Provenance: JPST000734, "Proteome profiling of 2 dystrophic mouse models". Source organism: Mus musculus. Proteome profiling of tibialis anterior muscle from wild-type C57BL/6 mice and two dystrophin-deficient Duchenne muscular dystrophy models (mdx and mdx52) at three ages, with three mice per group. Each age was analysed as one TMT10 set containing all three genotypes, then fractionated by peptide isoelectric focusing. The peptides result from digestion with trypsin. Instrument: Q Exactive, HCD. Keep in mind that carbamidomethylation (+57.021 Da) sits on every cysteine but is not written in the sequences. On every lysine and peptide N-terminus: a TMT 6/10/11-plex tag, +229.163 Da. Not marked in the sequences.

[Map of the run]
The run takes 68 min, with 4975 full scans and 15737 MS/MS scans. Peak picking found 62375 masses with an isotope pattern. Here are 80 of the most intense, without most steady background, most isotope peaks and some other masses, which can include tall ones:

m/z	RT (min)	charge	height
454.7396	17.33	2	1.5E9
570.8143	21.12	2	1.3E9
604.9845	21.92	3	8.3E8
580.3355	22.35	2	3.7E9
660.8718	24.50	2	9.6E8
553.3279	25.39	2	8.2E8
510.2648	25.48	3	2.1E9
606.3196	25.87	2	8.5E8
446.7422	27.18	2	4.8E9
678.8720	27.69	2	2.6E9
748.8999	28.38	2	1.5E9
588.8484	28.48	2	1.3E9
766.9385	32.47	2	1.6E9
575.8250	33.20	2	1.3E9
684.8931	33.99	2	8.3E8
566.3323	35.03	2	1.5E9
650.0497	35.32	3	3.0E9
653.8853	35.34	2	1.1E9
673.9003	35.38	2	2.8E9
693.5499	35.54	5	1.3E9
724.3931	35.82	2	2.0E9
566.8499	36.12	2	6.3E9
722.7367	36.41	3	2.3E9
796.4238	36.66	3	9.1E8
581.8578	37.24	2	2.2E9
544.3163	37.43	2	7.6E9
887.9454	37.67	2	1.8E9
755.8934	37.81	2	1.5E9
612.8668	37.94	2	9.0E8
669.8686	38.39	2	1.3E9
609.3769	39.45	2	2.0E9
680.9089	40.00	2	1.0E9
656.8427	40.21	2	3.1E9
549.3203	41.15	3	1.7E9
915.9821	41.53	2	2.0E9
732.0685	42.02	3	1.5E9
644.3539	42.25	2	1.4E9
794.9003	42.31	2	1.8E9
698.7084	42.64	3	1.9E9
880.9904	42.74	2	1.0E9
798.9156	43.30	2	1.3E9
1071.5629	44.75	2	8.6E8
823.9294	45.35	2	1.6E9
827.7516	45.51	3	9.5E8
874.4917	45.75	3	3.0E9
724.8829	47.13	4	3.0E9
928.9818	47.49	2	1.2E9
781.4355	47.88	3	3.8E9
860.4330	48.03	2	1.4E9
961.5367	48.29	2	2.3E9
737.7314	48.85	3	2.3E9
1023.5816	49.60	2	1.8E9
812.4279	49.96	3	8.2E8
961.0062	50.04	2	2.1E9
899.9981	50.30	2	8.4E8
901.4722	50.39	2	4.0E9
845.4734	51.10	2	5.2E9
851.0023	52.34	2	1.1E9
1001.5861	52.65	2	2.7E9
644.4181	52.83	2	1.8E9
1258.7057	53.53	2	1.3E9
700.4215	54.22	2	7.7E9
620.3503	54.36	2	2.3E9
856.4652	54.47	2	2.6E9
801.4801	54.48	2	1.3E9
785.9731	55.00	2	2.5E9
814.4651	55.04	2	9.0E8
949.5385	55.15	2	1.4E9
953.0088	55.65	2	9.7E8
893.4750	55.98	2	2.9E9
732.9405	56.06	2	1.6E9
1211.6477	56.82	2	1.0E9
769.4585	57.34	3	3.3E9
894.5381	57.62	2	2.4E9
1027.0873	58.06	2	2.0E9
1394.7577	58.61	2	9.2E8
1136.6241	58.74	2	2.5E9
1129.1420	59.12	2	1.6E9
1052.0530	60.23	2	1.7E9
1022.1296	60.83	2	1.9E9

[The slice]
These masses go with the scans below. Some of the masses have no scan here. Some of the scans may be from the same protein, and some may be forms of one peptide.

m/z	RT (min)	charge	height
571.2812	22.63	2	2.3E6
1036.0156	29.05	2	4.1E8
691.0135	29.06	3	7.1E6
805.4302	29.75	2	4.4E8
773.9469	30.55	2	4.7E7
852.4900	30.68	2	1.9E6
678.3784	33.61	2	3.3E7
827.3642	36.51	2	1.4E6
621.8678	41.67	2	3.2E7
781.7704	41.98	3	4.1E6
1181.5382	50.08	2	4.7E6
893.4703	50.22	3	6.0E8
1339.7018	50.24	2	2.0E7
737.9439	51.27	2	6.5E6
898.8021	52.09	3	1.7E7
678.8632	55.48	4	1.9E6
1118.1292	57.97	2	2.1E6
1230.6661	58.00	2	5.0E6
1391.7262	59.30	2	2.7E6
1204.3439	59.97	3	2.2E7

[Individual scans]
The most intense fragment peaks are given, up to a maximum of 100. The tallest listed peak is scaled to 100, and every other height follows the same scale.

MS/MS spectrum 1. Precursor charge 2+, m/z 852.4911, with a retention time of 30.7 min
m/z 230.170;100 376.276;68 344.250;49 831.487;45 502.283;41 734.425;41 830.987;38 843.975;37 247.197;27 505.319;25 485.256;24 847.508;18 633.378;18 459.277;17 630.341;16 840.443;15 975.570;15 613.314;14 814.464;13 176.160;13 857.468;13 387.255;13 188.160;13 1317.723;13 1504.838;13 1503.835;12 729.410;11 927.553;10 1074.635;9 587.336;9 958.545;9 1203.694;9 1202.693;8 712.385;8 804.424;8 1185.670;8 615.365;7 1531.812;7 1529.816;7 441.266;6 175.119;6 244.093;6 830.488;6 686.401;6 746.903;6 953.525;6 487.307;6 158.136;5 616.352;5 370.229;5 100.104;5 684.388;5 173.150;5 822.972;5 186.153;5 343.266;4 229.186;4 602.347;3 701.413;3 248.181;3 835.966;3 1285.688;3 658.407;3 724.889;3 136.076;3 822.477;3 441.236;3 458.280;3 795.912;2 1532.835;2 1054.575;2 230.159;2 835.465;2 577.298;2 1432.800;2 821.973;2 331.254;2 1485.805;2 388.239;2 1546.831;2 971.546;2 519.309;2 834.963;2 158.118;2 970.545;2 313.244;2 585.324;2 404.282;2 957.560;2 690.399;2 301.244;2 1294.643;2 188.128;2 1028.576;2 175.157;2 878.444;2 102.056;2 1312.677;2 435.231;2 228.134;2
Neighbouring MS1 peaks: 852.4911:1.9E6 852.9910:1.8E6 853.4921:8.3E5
Assignment: R[Deamidated]DQVQITQEK
Confidence: probable
Protein: Titin (Ttn, A2ASS6)
Peaks accounted for:
y1 +K	376.276
y2 +E	505.319
y3 +Q	633.378
y4 +T	734.425
y5 +I	847.508
y6 +Q	975.570
y7 +V	1074.635
y8 +Q	1202.693
y9 +D	1317.723
b1 +R[Deamidated]	387.255
b2 +D	502.283
b3 +Q	630.341
b4 +V	729.410
b5 +Q	857.468
b6 +I	970.545
y2-H2O	487.307
y3-H2O	615.365
y3-NH3	616.352
y5-NH3	830.488
y6-H2O	957.560
y6-NH3	958.545
y8-NH3	1185.670
b2-NH3	485.256
b3-NH3	613.314
b4-NH3	712.385
b5-NH3	840.443
b6-NH3	953.525
b7-NH3	1054.575
a3	602.347
a4	701.413
parent-NH3++	843.975
internal-QV	228.134
internal-DQ	244.093
immonium E	102.056
intact tag	230.170
b6 isotope	971.546
y8 isotope	1203.694

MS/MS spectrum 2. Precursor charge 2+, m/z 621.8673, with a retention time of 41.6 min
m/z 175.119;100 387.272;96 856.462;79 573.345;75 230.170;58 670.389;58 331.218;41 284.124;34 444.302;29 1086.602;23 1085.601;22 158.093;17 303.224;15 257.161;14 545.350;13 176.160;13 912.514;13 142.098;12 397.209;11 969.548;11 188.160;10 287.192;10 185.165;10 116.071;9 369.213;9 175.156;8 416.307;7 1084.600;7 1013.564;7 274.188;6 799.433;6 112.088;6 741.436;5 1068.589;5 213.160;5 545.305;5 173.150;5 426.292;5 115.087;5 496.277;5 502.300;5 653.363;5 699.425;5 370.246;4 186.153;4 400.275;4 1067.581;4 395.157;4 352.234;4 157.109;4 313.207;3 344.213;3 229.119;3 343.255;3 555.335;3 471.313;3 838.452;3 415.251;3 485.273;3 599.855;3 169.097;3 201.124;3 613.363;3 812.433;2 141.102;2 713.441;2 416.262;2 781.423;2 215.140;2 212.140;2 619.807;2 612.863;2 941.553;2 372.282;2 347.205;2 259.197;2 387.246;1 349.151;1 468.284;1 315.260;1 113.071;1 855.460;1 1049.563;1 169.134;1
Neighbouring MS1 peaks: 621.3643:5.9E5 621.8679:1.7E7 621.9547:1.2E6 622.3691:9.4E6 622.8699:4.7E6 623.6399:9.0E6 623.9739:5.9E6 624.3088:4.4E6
Assignment: TLEPADIVR
Confidence: confident
Protein: Titin (Ttn, A2ASS6)
Peaks accounted for:
y1 +R	175.119
y2 +V	274.188
y3 +I	387.272
y4 +D	502.300
y7 +EPA	799.433
y8 +L	912.514
b1 +T	331.218
b2 +L	444.302
b3 +E	573.345
b5 +PA	741.436
b6 +D	856.462
b7 +I	969.548
y1-H2O	157.109
y1-NH3	158.093
y2-NH3	257.161
y3-NH3	370.246
y4-NH3	485.273
y6-NH3	653.363
y7-H2O	781.423
b2-H2O	426.292
b3-H2O	555.335
b6-H2O	838.452
a1	303.224
a2	416.307
a3	545.350
a5	713.441
a7	941.553
parent-H2O++	612.863
internal-PA-CO	141.102
internal-PA	169.097
internal-IV-CO	185.165
internal-DI-CO	201.124
internal-IV	213.160
internal-DI	229.119
internal-PAD	284.124
internal-PADI	397.209
internal-PADIV	496.277
immonium R-NH3	112.088
intact tag	230.170
parent-H2O++ isotope	613.363

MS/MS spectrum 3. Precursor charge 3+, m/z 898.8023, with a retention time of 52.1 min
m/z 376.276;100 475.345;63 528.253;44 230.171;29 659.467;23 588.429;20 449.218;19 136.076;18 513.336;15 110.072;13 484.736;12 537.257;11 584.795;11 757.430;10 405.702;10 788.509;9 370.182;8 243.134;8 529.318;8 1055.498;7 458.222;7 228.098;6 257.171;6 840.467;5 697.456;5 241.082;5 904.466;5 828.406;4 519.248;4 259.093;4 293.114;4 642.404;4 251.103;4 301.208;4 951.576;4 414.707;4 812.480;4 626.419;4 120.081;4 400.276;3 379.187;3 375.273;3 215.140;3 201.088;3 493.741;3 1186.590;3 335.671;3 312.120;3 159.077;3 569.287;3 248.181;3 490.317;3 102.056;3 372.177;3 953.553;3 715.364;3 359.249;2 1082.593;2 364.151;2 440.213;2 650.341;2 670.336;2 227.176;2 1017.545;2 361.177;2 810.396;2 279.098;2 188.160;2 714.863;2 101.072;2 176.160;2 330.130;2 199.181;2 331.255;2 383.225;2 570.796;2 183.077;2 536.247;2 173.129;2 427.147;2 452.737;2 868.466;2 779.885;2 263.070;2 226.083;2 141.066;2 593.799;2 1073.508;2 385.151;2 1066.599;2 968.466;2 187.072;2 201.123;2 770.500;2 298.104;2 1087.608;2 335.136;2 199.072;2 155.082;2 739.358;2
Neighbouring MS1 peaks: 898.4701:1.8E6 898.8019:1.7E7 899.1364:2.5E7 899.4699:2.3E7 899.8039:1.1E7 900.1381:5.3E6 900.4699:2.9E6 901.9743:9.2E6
Assignment: H[Oxidation]GETSASASLLEEADYEALVK
Confidence: probable
Protein: Titin (Ttn, A2ASS6)
Peaks accounted for:
y1 +K	376.276
y2 +V	475.345
y3 +L	588.429
y4 +A	659.467
y5 +E	788.509
y6 +Y	951.576
y7 +D	1066.599
b1 +H[Oxidation]	383.225
b3 +GE	569.287
b4 +T	670.336
b4++	335.671
b5++ +S	379.187
b6 +A	828.406
b6++	414.707
b7++ +S	458.222
b8++ +A	493.741
b9 +S	1073.508
b9++	537.257
b10 +L	1186.590
b10++	593.799
b11++ +L	650.341
b12++ +E	714.863
y1-NH3	359.249
y5-H2O	770.500
b5-H2O	739.358
b5-H2O++	370.182
b6-H2O	810.396
b6-H2O++	405.702
b7-H2O++	449.218
b8-H2O	968.466
b8-H2O++	484.736
b9-H2O	1055.498
b9-H2O++	528.253
b10-H2O++	584.795
internal-SA-H2O	141.066
internal-SA	159.077
internal-SL-CO	173.129
internal-EA-H2O	183.077
internal-GE	187.072
internal-LL-CO	199.181
internal-EA	201.088
internal-SL	201.123
internal-LE-CO	215.140
internal-LL	227.176
internal-EE-H2O	241.082
internal-LE	243.134
internal-DY-CO	251.103
internal-EE	259.093
internal-DY	279.098
internal-YE	293.114
internal-EEA-H2O	312.120
internal-EEA	330.130
internal-YEA	364.151
internal-LEE	372.177
immonium E	102.056
immonium H	110.072
immonium Y	136.076
intact tag	230.171
b12++ isotope	715.364

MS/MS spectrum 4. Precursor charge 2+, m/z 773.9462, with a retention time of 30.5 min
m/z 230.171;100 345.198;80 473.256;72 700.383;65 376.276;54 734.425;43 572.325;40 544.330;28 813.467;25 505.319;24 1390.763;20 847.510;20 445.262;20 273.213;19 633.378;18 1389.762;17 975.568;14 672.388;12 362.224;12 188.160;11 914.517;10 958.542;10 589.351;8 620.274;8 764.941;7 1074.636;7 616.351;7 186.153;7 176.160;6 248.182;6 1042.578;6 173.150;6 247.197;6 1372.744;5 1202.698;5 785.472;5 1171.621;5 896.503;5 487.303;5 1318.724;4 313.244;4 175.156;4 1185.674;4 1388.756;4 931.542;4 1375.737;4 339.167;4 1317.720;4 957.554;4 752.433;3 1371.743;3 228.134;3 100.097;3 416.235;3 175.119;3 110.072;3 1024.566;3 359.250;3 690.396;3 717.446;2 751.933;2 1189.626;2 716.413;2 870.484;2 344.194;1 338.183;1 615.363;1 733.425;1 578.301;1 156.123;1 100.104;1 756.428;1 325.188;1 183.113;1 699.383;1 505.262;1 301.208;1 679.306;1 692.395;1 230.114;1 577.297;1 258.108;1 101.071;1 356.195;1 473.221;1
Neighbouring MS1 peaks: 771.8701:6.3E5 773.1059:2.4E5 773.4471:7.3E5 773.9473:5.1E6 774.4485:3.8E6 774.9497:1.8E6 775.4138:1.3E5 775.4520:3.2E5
Compared with scan 1, the neutral mass is about 157.09 Da lighter. Shared peaks include scan 1's y1, y2, y3, y4, y5, y6, y7 and y8. Moved by the same mass: that scan's b2 to 345.198 (b1 here), b3 to 473.256 (b2 here), b4 to 572.325 (b3 here), b5 to 700.383 (b4 here), b6 to 813.467 (b5 here).
Assignment: DQVQITQEK
Confidence: confident
Protein: Titin (Ttn, A2ASS6)
Peaks accounted for:
y1 +K	376.276
y2 +E	505.319
y3 +Q	633.378
y4 +T	734.425
y5 +I	847.510
y6 +Q	975.568
y7 +V	1074.636
y8 +Q	1202.698
b1 +D	345.198
b2 +Q	473.256
b3 +V	572.325
b4 +Q	700.383
b5 +I	813.467
b6 +T	914.517
b7 +Q	1042.578
b8 +E	1171.621
y1-NH3	359.250
y2-H2O	487.303
y3-H2O	615.363
y3-NH3	616.351
y4-H2O	716.413
y6-H2O	957.554
y6-NH3	958.542
y8-NH3	1185.674
b6-H2O	896.503
b7-H2O	1024.566
a2	445.262
a3	544.330
a4	672.388
a5	785.472
parent-H2O++	764.941
internal-QV	228.134
internal-TQ	230.114
internal-QE	258.108
internal-QVQ	356.195
immonium Q	101.071
intact tag	230.171

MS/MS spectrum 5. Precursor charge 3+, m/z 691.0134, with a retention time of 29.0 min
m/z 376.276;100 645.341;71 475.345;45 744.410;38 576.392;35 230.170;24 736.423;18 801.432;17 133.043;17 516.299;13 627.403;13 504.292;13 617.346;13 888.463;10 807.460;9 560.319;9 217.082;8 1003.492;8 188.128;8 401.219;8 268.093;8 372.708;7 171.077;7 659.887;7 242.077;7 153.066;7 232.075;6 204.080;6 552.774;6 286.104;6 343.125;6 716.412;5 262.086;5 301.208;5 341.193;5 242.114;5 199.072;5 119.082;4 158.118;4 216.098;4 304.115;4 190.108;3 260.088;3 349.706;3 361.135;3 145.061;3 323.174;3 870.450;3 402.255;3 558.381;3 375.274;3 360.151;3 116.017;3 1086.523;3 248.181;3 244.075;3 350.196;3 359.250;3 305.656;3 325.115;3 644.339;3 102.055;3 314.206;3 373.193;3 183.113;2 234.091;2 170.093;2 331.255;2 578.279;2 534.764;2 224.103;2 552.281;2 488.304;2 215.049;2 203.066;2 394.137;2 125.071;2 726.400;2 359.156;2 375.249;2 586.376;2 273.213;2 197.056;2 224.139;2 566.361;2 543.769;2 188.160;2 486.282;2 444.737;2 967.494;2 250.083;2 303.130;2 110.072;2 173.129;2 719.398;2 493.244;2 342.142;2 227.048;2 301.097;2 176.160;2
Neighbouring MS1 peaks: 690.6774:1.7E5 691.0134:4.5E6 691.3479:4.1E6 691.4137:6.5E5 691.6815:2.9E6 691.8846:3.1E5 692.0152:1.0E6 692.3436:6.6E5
Assignment: ATNEVGSDTCACTVK
Confidence: confident
Protein: Titin (Ttn, A2ASS6)
Peaks accounted for:
y1 +K	376.276
y2 +V	475.345
y3 +T	576.392
y4 +C	736.423
y5 +A	807.460
y6 +C	967.494
b1 +A	301.208
b2 +T	402.255
b3 +N	516.299
b4 +E	645.341
b5 +V	744.410
b6 +G	801.432
b7 +S	888.463
b8 +D	1003.492
y1-NH3	359.250
y3-H2O	558.381
y4-NH3	719.398
b5-H2O	726.400
b7-H2O	870.450
b9-H2O	1086.523
a1	273.213
a3	488.304
a4	617.346
a5	716.412
internal-GS	145.061
internal-DT-H2O	199.072
internal-SD	203.066
internal-CA-CO	204.080
internal-TN	216.098
internal-DT	217.082
internal-CA	232.075
internal-TC-CO	234.091
internal-GSD-H2O	242.077
internal-TC-H2O	244.075
internal-GSD	260.088
internal-TC	262.086
internal-SDT-H2O	286.104
internal-SDT	304.115
internal-VGSD	359.156
internal-GSDT	361.135
immonium E	102.055
immonium C(cam)	133.043
intact tag	230.170

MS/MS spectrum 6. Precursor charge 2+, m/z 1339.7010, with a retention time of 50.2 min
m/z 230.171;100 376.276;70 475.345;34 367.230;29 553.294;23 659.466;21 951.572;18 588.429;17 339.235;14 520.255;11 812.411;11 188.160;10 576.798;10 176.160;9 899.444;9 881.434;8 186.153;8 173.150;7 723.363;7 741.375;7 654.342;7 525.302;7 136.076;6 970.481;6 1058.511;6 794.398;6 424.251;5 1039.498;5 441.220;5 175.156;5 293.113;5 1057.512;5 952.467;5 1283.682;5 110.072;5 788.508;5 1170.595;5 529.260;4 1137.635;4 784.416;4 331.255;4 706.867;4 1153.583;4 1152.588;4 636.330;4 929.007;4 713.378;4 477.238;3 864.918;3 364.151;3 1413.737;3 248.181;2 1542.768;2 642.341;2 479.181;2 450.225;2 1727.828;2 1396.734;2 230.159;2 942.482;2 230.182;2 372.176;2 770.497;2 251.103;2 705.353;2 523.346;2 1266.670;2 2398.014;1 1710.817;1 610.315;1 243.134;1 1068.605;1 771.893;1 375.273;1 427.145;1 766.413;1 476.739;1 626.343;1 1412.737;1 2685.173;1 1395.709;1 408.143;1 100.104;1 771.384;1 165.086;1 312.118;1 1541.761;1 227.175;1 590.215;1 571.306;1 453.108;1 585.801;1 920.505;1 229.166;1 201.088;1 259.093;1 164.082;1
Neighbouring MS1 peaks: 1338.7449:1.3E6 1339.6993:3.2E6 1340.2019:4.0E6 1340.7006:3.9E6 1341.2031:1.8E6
Compared with scan 3, the neutral mass is about 16.00 Da lighter. Recurring here: scan 3's y1, y2, y3, y4, y5 and y6. Moved by the same mass: that scan's b1 to 367.230, b3 to 553.294, b4 to 654.342, b6 to 812.411, b9 to 1057.512.
Assignment: HGETSASASLLEEADYEALVK
Confidence: confident
Protein: Titin (Ttn, A2ASS6)
Peaks accounted for:
y1 +K	376.276
y2 +V	475.345
y3 +L	588.429
y4 +A	659.466
y5 +E	788.508
y6 +Y	951.572
y8 +AD	1137.635
y9 +E	1266.670
b1 +H	367.230
b2 +G	424.251
b3 +E	553.294
b4 +T	654.342
b5 +S	741.375
b6 +A	812.411
b7 +S	899.444
b8 +A	970.481
b9 +S	1057.512
b10 +L	1170.595
b10++	585.801
b11 +L	1283.682
b11++	642.341
b12++ +E	706.867
b13 +E	1541.761
b13++	771.384
b15 +AD	1727.828
y5-H2O	770.497
b4-H2O	636.330
b5-H2O	723.363
b6-H2O	794.398
b7-H2O	881.434
b8-H2O	952.467
b9-H2O	1039.498
b10-H2O	1152.588
b10-H2O++	576.798
a1	339.235
a3	525.302
a4	626.343
a5	713.378
a6	784.416
a8	942.482
internal-EA	201.088
internal-LL	227.175
internal-LE	243.134
internal-EE	259.093
internal-YE	293.113
internal-YEA	364.151
internal-LEE	372.176
internal-DYE	408.143
internal-YEAL	477.238
internal-EADY	479.181
immonium H	110.072
immonium Y	136.076
intact tag	230.171
b9 isotope	1058.511
b10-H2O isotope	1153.583
b13 isotope	1542.768

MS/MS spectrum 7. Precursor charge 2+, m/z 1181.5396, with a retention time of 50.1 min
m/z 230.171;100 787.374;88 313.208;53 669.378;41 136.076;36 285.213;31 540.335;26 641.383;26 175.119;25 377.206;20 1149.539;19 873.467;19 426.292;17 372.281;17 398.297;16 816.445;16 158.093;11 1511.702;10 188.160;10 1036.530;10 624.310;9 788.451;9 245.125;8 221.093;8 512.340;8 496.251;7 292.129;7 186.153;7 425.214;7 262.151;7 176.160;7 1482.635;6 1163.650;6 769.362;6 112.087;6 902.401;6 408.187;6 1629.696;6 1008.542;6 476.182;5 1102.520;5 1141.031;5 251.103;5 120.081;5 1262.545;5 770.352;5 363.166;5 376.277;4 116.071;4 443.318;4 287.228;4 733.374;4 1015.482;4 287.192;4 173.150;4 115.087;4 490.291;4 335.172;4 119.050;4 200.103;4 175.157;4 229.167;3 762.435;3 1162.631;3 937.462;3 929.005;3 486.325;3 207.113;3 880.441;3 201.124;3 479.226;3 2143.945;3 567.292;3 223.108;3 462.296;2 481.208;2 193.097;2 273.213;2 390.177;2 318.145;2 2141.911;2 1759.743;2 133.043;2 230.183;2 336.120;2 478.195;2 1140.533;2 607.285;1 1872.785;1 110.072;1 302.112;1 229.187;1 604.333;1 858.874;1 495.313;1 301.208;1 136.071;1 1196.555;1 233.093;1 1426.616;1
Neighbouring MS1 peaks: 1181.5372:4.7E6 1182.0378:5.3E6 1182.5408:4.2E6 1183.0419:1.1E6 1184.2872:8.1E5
Assignment: M[Oxidation]INEFGYCSLDYGAAYSR
Confidence: confident
Protein: Titin (Ttn, A2ASS6)
Peaks accounted for:
y1 +R	175.119
y2 +S	262.151
y3 +Y	425.214
y4 +A	496.251
y5 +A	567.292
y6 +G	624.310
y7 +Y	787.374
y8 +D	902.401
y9 +L	1015.482
y10 +S	1102.520
y11 +C	1262.545
y13 +GY	1482.635
y14 +F	1629.696
y16 +NE	1872.785
b1 +M[Oxidation]	377.206
b2 +I	490.291
b3 +N	604.333
b4 +E	733.374
b5 +F	880.441
b6 +G	937.462
y1-NH3	158.093
y2-NH3	245.125
y3-NH3	408.187
y4-NH3	479.226
y6-NH3	607.285
y7-H2O	769.362
y7-NH3	770.352
b2-CH4SO	426.292
b3-CH4SO	540.335
b4-CH4SO	669.378
b5-CH4SO	816.445
b6-CH4SO	873.467
b7-CH4SO	1036.530
b8-CH4SO	1196.555
b11-CH4SO	1511.702
a2	462.296
parent-CH4SO++	1149.539
internal-GAA	200.103
internal-YGA	292.129
internal-DYG	336.120
internal-YGAA	363.166
internal-CSLD	476.182
immonium R-NH3	112.087
immonium F	120.081
immonium C(cam)	133.043
immonium Y	136.076
intact tag	230.171

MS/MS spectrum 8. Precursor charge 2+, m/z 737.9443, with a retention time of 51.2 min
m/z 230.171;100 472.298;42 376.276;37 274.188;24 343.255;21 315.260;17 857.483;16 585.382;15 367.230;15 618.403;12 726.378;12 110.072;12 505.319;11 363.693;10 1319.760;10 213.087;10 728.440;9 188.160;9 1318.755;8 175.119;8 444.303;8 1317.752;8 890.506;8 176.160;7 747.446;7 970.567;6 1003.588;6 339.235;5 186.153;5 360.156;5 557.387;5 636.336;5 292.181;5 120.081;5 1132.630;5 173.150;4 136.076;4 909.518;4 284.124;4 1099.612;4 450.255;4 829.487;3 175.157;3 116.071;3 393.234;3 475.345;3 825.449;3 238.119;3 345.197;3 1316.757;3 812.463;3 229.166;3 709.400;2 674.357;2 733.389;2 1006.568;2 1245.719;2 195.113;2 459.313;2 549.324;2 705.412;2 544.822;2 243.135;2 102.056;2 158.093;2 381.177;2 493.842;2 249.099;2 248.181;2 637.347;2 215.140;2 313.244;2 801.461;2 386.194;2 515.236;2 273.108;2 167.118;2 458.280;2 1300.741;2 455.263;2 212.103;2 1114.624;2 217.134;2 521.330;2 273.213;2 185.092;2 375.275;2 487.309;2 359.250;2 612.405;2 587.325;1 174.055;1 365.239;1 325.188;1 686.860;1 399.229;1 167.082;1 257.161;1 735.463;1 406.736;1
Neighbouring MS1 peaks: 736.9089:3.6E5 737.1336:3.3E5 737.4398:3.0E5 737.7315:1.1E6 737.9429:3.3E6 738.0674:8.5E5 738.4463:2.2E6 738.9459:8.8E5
Assignment: LEIE[Methyl]ELEK
Confidence: probable
Protein: Titin (Ttn, A2ASS6)
Peaks accounted for:
y1 +K	376.276
y2 +E	505.319
y3 +L	618.403
y4 +E	747.446
y5 +E[Methyl]	890.506
y6 +I	1003.588
y7 +E	1132.630
b1 +L	343.255
b2 +E	472.298
b3 +I	585.382
b4 +E[Methyl]	728.440
b5 +E	857.483
b6 +L	970.567
b7 +E	1099.612
y1-NH3	359.250
y2-H2O	487.309
y7-H2O	1114.624
a1	315.260
a2	444.303
a3	557.387
a5	829.487
internal-EIE[Methyl]	386.194
internal-EIE[Methyl]E	515.236
immonium E	102.056
intact tag	230.171

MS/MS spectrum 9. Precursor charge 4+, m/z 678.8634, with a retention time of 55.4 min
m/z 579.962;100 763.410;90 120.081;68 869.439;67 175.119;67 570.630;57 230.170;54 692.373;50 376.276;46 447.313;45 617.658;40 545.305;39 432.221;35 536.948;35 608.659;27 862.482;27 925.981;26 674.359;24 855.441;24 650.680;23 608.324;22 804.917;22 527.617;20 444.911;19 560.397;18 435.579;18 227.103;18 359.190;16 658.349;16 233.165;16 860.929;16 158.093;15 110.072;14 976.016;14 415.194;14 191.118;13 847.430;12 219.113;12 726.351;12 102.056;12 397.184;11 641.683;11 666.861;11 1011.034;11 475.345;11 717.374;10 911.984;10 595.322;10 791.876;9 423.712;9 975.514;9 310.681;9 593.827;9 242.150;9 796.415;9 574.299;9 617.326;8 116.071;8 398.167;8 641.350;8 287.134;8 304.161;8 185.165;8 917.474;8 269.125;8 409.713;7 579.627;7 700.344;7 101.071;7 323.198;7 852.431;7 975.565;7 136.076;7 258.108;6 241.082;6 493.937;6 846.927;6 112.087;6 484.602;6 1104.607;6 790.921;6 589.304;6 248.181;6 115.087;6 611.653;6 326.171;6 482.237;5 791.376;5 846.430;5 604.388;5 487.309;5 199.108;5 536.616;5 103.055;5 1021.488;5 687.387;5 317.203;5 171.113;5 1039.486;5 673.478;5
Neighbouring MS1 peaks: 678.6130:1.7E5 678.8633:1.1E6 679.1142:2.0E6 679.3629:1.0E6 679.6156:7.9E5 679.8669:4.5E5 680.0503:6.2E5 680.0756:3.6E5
Assignment: SERDEKEFEELVAFIQQ[Deamidated]R
Confidence: confident
Protein: Titin (Ttn, A2ASS6)
Peaks accounted for:
y1 +R	175.119
y2 +Q[Deamidated]	304.161
y3 +Q	432.221
y4 +I	545.305
y5 +F	692.373
y6 +A	763.410
y7 +V	862.482
y8 +L	975.565
y9 +E	1104.607
y10++ +E	617.326
b1 +S	317.203
b4 +ERD	717.374
b4++	359.190
b5++ +E	423.712
b7++ +KE	666.861
b7+++	444.911
b8+++ +F	493.937
b9++ +E	804.917
b9+++	536.948
b10++ +E	869.439
b10+++	579.962
b11++ +L	925.981
b11+++	617.658
b12++ +V	975.514
b12+++	650.680
b13++ +A	1011.034
b13+++	674.359
y1-NH3	158.093
y2-NH3	287.134
y3-NH3	415.194
y10-H2O++	608.324
b4-NH3	700.344
b6-NH3++	593.827
b7-NH3++	658.349
b10-NH3++	860.929
b11-NH3++	917.474
internal-VA	171.113
internal-AF-CO	191.118
internal-AF	219.113
internal-IQ	242.150
internal-QQ[Deamidated]	258.108
internal-EK	487.309
immonium Q	101.071
immonium E	102.056
immonium R-NH3	112.087
immonium F	120.081
intact tag	230.170
b12++ isotope	976.016

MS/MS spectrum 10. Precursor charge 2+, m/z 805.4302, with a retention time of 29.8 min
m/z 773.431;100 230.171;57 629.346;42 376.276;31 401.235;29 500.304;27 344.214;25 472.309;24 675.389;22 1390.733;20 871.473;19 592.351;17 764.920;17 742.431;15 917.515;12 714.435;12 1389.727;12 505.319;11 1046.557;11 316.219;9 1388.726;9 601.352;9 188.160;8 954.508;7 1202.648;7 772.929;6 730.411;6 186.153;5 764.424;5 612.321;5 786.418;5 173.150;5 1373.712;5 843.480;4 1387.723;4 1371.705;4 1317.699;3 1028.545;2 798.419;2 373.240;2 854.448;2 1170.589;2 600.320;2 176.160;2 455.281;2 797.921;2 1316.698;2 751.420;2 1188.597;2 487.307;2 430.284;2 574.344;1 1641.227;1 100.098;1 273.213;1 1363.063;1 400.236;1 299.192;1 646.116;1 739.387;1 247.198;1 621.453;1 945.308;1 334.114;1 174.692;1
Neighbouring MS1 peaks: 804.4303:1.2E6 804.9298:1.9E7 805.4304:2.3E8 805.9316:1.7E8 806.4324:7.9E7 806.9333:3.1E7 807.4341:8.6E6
Assignment: NGVEIEM[Oxidation]SEK
Confidence: confident
Protein: Titin (Ttn, A2ASS6)
Peaks accounted for:
y1 +K	376.276
y2 +E	505.319
y3 +S	592.351
y4 +M[Oxidation]	739.387
b1 +N	344.214
b2 +G	401.235
b3 +V	500.304
b4 +E	629.346
b5 +I	742.431
b6 +E	871.473
y2-H2O	487.307
y3-H2O	574.344
y4-CH4SO	675.389
y6-CH4SO	917.515
y7-CH4SO	1046.557
y9-CH4SO	1202.648
b4-NH3	612.321
b6-NH3	854.448
b7-CH4SO	954.508
b9-CH4SO	1170.589
a1	316.219
a2	373.240
a3	472.309
a4	601.352
a5	714.435
a6	843.480
parent-CH4SO++	773.431
intact tag	230.171

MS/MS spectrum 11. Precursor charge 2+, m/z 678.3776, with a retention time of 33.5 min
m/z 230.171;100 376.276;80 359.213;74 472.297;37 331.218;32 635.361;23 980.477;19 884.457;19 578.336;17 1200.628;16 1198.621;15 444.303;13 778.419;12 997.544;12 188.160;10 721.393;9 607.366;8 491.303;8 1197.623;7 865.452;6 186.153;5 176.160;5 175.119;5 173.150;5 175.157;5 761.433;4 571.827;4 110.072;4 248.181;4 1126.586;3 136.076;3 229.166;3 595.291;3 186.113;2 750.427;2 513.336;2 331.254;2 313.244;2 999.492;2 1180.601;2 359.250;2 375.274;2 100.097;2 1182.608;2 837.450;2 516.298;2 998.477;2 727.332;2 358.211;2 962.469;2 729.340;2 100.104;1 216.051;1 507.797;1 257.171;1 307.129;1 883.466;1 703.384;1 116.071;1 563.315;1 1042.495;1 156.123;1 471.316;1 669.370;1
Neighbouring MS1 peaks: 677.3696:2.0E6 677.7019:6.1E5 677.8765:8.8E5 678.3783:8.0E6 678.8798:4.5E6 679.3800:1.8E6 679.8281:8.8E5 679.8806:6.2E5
Assignment: EIYE[Methyl]SDK
Confidence: probable
Protein: Titin (Ttn, A2ASS6)
Peaks accounted for:
y1 +K	376.276
y2 +D	491.303
y3 +S	578.336
y4 +E[Methyl]	721.393
y5 +Y	884.457
y6 +I	997.544
b1 +E	359.213
b2 +I	472.297
b3 +Y	635.361
b4 +E[Methyl]	778.419
b5 +S	865.452
b6 +D	980.477
y1-NH3	359.250
y4-H2O	703.384
b6-H2O	962.469
a1	331.218
a2	444.303
a3	607.366
a4	750.427
parent-H2O++	669.370
internal-YE[Methyl]	307.129
immonium Y	136.076
intact tag	230.171

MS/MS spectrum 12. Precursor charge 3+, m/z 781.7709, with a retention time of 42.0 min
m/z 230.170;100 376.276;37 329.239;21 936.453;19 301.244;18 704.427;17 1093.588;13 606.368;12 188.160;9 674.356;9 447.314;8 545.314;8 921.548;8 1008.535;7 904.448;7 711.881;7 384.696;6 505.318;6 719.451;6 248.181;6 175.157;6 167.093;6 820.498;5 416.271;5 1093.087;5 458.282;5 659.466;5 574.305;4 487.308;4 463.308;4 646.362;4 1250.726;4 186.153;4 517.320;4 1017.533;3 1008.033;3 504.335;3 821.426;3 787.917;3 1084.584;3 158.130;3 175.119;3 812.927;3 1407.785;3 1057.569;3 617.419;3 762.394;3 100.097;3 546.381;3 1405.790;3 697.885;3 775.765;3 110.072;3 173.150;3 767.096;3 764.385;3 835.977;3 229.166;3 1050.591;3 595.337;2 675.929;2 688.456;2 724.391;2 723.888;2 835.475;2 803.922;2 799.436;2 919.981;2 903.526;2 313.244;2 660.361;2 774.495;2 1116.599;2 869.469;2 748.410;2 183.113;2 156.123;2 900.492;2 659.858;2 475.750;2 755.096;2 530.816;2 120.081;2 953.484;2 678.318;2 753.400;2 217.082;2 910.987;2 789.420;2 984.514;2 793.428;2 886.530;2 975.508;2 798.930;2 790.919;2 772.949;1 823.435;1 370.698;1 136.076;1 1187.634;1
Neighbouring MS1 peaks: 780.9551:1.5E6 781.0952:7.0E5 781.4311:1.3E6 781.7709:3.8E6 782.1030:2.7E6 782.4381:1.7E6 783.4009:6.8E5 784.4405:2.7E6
Assignment: VSEEFDKETTLTEK
Confidence: confident
Protein: Titin (Ttn, A2ASS6)
Peaks accounted for:
y1 +K	376.276
y2 +E	505.318
y3 +T	606.368
y4 +L	719.451
y5 +T	820.498
y6 +T	921.548
y7 +E	1050.591
y8++ +K	704.427
y10++ +FD	835.475
y13++ +SEE	1008.033
b1 +V	329.239
b2 +S	416.271
b3 +E	545.314
b4 +E	674.356
b5 +F	821.426
b6 +D	936.453
b8++ +KE	711.881
b10++ +TT	812.927
b11++ +L	869.469
b13++ +TE	984.514
y2-H2O	487.308
b9-H2O++	753.400
b10-H2O++	803.922
b12-H2O++	910.987
b13-H2O++	975.508
a1	301.244
a3	517.320
a4	646.362
a5	793.428
parent-H2O+++	775.765
internal-SE	217.082
immonium F	120.081
intact tag	230.170
y10++ isotope	835.977
y13++ isotope	1008.535

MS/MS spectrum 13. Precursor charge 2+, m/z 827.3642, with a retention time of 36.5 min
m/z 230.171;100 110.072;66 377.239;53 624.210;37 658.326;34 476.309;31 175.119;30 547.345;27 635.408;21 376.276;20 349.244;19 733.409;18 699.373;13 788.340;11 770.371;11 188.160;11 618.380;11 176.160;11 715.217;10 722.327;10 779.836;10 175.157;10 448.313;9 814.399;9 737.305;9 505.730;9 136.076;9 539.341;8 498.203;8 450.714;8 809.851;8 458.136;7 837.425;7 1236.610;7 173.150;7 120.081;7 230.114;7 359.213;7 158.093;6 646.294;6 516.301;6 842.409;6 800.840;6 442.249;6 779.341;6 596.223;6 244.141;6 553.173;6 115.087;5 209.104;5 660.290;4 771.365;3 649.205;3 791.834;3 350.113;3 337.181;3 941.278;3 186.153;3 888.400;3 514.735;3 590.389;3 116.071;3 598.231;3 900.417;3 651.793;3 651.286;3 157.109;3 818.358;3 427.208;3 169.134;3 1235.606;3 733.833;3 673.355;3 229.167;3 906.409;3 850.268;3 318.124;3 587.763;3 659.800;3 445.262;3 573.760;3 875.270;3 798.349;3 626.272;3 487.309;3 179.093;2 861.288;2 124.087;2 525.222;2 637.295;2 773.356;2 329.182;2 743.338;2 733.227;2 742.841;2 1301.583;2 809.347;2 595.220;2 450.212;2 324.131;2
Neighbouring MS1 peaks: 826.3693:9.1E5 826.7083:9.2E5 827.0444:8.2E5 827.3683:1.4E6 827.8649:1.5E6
Assignment: unassigned

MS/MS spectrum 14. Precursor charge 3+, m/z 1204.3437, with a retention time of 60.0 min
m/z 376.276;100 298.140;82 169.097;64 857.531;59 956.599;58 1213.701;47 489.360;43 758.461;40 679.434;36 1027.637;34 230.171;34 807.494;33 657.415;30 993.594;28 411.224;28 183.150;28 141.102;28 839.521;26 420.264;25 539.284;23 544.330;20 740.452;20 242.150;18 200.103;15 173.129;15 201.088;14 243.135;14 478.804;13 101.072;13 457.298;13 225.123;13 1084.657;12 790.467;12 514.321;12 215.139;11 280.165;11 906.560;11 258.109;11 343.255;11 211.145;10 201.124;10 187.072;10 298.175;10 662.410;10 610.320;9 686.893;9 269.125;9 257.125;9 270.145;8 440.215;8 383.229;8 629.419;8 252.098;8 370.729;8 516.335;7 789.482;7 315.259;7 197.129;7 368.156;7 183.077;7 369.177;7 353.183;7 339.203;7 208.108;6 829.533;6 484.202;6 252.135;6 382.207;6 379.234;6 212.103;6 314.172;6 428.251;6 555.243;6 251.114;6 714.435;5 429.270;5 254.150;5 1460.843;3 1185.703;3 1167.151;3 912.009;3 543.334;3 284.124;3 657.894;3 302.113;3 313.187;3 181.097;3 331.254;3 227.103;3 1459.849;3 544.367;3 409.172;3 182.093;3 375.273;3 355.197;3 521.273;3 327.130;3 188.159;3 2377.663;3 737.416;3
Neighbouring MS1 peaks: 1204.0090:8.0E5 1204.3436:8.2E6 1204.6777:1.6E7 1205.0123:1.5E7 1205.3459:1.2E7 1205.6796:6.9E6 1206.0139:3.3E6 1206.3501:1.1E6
Assignment: LNSLTVVAGEPAELQASIEGAQPISVQW[Trp->Kynurenin]LK
Confidence: probable
Protein: Titin (Ttn, A2ASS6)
Peaks accounted for:
y1 +K	376.276
y2 +L	489.360
y3 +W[Trp->Kynurenin]	679.434
y4 +Q	807.494
y5 +V	906.560
y6 +S	993.594
y11	1459.849
b1 +L	343.255
b2 +N	457.298
b3 +S	544.330
b4 +L	657.415
b5 +T	758.461
b6 +V	857.531
b7 +V	956.599
b8 +A	1027.637
b9 +G	1084.657
b10 +E	1213.701
y3-NH3	662.410
y4-H2O	789.482
y4-NH3	790.467
b5-H2O	740.452
b6-H2O	839.521
a1	315.259
a3	516.335
a4	629.419
a6	829.533
a10	1185.703
internal-PA-CO	141.102
internal-PA	169.097
internal-SL-CO	173.129
internal-AE-H2O	183.077
internal-PI-CO	183.150
internal-GE	187.072
internal-LT-H2O	197.129
internal-QA	200.103
internal-AE	201.088
internal-SL	201.124
internal-PI	211.145
internal-LT	215.139
internal-EL-H2O	225.123
internal-EP	227.103
internal-LQ	242.150
internal-EL	243.135
internal-GAQ	257.125
internal-AGE	258.109
internal-PIS-H2O	280.165
internal-GEP	284.124
internal-EPA	298.140
internal-PIS	298.175
internal-LQA	313.187
internal-AEL	314.172
internal-QPI	339.203
internal-PAEL	411.224
internal-ISVQ	428.251
internal-PAELQ	539.284
internal-PAELQA	610.320
immonium Q	101.072
intact tag	230.171
y11 isotope	1460.843

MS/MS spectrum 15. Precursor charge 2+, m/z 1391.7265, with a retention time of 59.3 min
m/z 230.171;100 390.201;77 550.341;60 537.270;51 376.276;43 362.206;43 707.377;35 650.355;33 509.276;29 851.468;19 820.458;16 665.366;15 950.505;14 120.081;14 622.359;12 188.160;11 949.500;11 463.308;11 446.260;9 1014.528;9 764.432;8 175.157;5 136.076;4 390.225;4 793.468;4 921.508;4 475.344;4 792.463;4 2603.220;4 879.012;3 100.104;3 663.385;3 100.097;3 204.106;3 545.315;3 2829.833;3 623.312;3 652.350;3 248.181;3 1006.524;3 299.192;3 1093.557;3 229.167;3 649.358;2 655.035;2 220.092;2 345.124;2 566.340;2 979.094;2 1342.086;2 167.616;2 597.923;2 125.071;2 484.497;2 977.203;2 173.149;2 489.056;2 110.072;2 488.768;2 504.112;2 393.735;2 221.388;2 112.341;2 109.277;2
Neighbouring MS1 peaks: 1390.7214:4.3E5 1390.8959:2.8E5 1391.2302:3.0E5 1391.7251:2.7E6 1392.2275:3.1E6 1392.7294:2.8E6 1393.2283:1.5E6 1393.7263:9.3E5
Assignment: CFIGLEGSTSFLNLYSVDSSK
Confidence: confident
Protein: Titin (Ttn, A2ASS6)
Peaks accounted for:
y1 +K	376.276
y2 +S	463.308
y3 +S	550.341
y4 +D	665.366
y5 +V	764.432
y6 +S	851.468
y7 +Y	1014.528
b1 +C	390.201
b2 +F	537.270
b3 +I	650.355
b4 +G	707.377
b5 +L	820.458
b6 +E	949.500
b7 +G	1006.524
b8 +S	1093.557
a1	362.206
a2	509.276
a3	622.359
a5	792.463
a6	921.508
immonium F	120.081
immonium Y	136.076
intact tag	230.171

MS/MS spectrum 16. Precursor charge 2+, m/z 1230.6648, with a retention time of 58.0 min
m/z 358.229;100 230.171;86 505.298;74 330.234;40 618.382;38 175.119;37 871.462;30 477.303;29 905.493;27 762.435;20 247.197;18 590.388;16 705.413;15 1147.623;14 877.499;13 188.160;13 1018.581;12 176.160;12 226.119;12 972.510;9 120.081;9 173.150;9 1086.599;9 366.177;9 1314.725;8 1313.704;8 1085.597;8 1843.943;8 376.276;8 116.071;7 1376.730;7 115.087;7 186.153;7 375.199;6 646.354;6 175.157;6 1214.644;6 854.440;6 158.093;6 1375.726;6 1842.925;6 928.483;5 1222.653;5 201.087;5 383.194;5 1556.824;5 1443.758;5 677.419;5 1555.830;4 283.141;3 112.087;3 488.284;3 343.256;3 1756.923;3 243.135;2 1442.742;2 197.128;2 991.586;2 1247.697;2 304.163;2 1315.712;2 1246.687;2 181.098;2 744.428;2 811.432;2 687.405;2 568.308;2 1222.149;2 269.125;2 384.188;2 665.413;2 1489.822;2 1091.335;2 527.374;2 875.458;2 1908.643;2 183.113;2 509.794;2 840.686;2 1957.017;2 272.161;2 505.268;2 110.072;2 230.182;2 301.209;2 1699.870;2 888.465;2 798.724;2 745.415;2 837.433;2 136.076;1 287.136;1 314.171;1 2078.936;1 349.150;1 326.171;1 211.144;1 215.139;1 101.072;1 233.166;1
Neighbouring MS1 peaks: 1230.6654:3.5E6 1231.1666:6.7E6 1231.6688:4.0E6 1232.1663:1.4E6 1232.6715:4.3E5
Assignment: QFLSGE[Methyl]LEVELTPQGTLAER
Confidence: probable
Protein: Succinyl-CoA:3-ketoacid coenzyme A transferase 1, mitochondrial (Oxct1, Q9D0K2)
Peaks accounted for:
y1 +R	175.119
y2 +E	304.163
y3 +A	375.199
y4 +L	488.284
y6 +GT	646.354
y8 +PQ	871.462
y9 +T	972.510
y10 +L	1085.597
y11 +E	1214.644
y12 +V	1313.704
y13 +E	1442.742
y14 +L	1555.830
y17 +SGE[Methyl]	1842.925
b1 +Q	358.229
b2 +F	505.298
b3 +L	618.382
b4 +S	705.413
b5 +G	762.435
b6 +E[Methyl]	905.493
b7 +L	1018.581
b8 +E	1147.623
b9 +V	1246.687
b10 +E	1375.726
y1-NH3	158.093
y2-NH3	287.136
y8-NH3	854.440
b4-H2O	687.405
b5-H2O	744.428
b5-NH3	745.415
b6-NH3	888.465
a1	330.234
a2	477.303
a3	590.388
a4	677.419
a6	877.499
parent-NH3++	1222.149
internal-LT-H2O	197.128
internal-GE[Methyl]	201.087
internal-LT	215.139
internal-PQ	226.119
internal-LE	243.135
internal-GTL	272.161
internal-PQG	283.141
internal-GE[Methyl]L	314.171
internal-TPQG	384.188
internal-PQGTLA	568.308
immonium Q	101.072
immonium R-NH3	112.087
immonium F	120.081
intact tag	230.171
y10 isotope	1086.599
parent-NH3++ isotope	1222.653
b9 isotope	1247.697
b10 isotope	1376.730
y14 isotope	1556.824
y17 isotope	1843.943

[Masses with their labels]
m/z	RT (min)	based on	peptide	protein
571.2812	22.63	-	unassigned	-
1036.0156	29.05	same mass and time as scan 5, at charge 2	ATNEVGSDTCACTVK	Ttn
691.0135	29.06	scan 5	ATNEVGSDTCACTVK	Ttn
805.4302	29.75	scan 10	NGVEIEM[Oxidation]SEK	Ttn
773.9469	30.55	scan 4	DQVQITQEK	Ttn
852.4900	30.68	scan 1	R[Deamidated]DQVQITQEK	Ttn
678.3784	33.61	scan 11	EIYE[Methyl]SDK	Ttn
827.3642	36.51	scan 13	unassigned	-
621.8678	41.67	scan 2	TLEPADIVR	Ttn
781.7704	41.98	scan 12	VSEEFDKETTLTEK	Ttn
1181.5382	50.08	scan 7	M[Oxidation]INEFGYCSLDYGAAYSR	Ttn
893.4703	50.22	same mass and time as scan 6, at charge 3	HGETSASASLLEEADYEALVK	Ttn
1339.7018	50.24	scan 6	HGETSASASLLEEADYEALVK	Ttn
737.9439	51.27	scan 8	LEIE[Methyl]ELEK	Ttn
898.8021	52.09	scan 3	H[Oxidation]GETSASASLLEEADYEALVK	Ttn
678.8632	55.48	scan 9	SERDEKEFEELVAFIQQ[Deamidated]R	Ttn
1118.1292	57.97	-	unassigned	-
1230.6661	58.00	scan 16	QFLSGE[Methyl]LEVELTPQGTLAER	Oxct1
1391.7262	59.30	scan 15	CFIGLEGSTSFLNLYSVDSSK	Ttn
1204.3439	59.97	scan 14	LNSLTVVAGEPAELQASIEGAQPISVQW[Trp->Kynurenin]LK	Ttn

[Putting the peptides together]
- Scans 1, 2, 3, 4, 5, 6, 7, 8, 9, 10, 11, 12, 14 and 15: 13 peptides of Titin (Ttn, A2ASS6). These scans cover residues 638-647, 1037-1050, 1164-1184, 1759-1776, 2923-2932, 4383-4389, 4724-4732, 6264-6284, 6504-6533, 7420-7434 and 9512-9537 of its 35213 residues.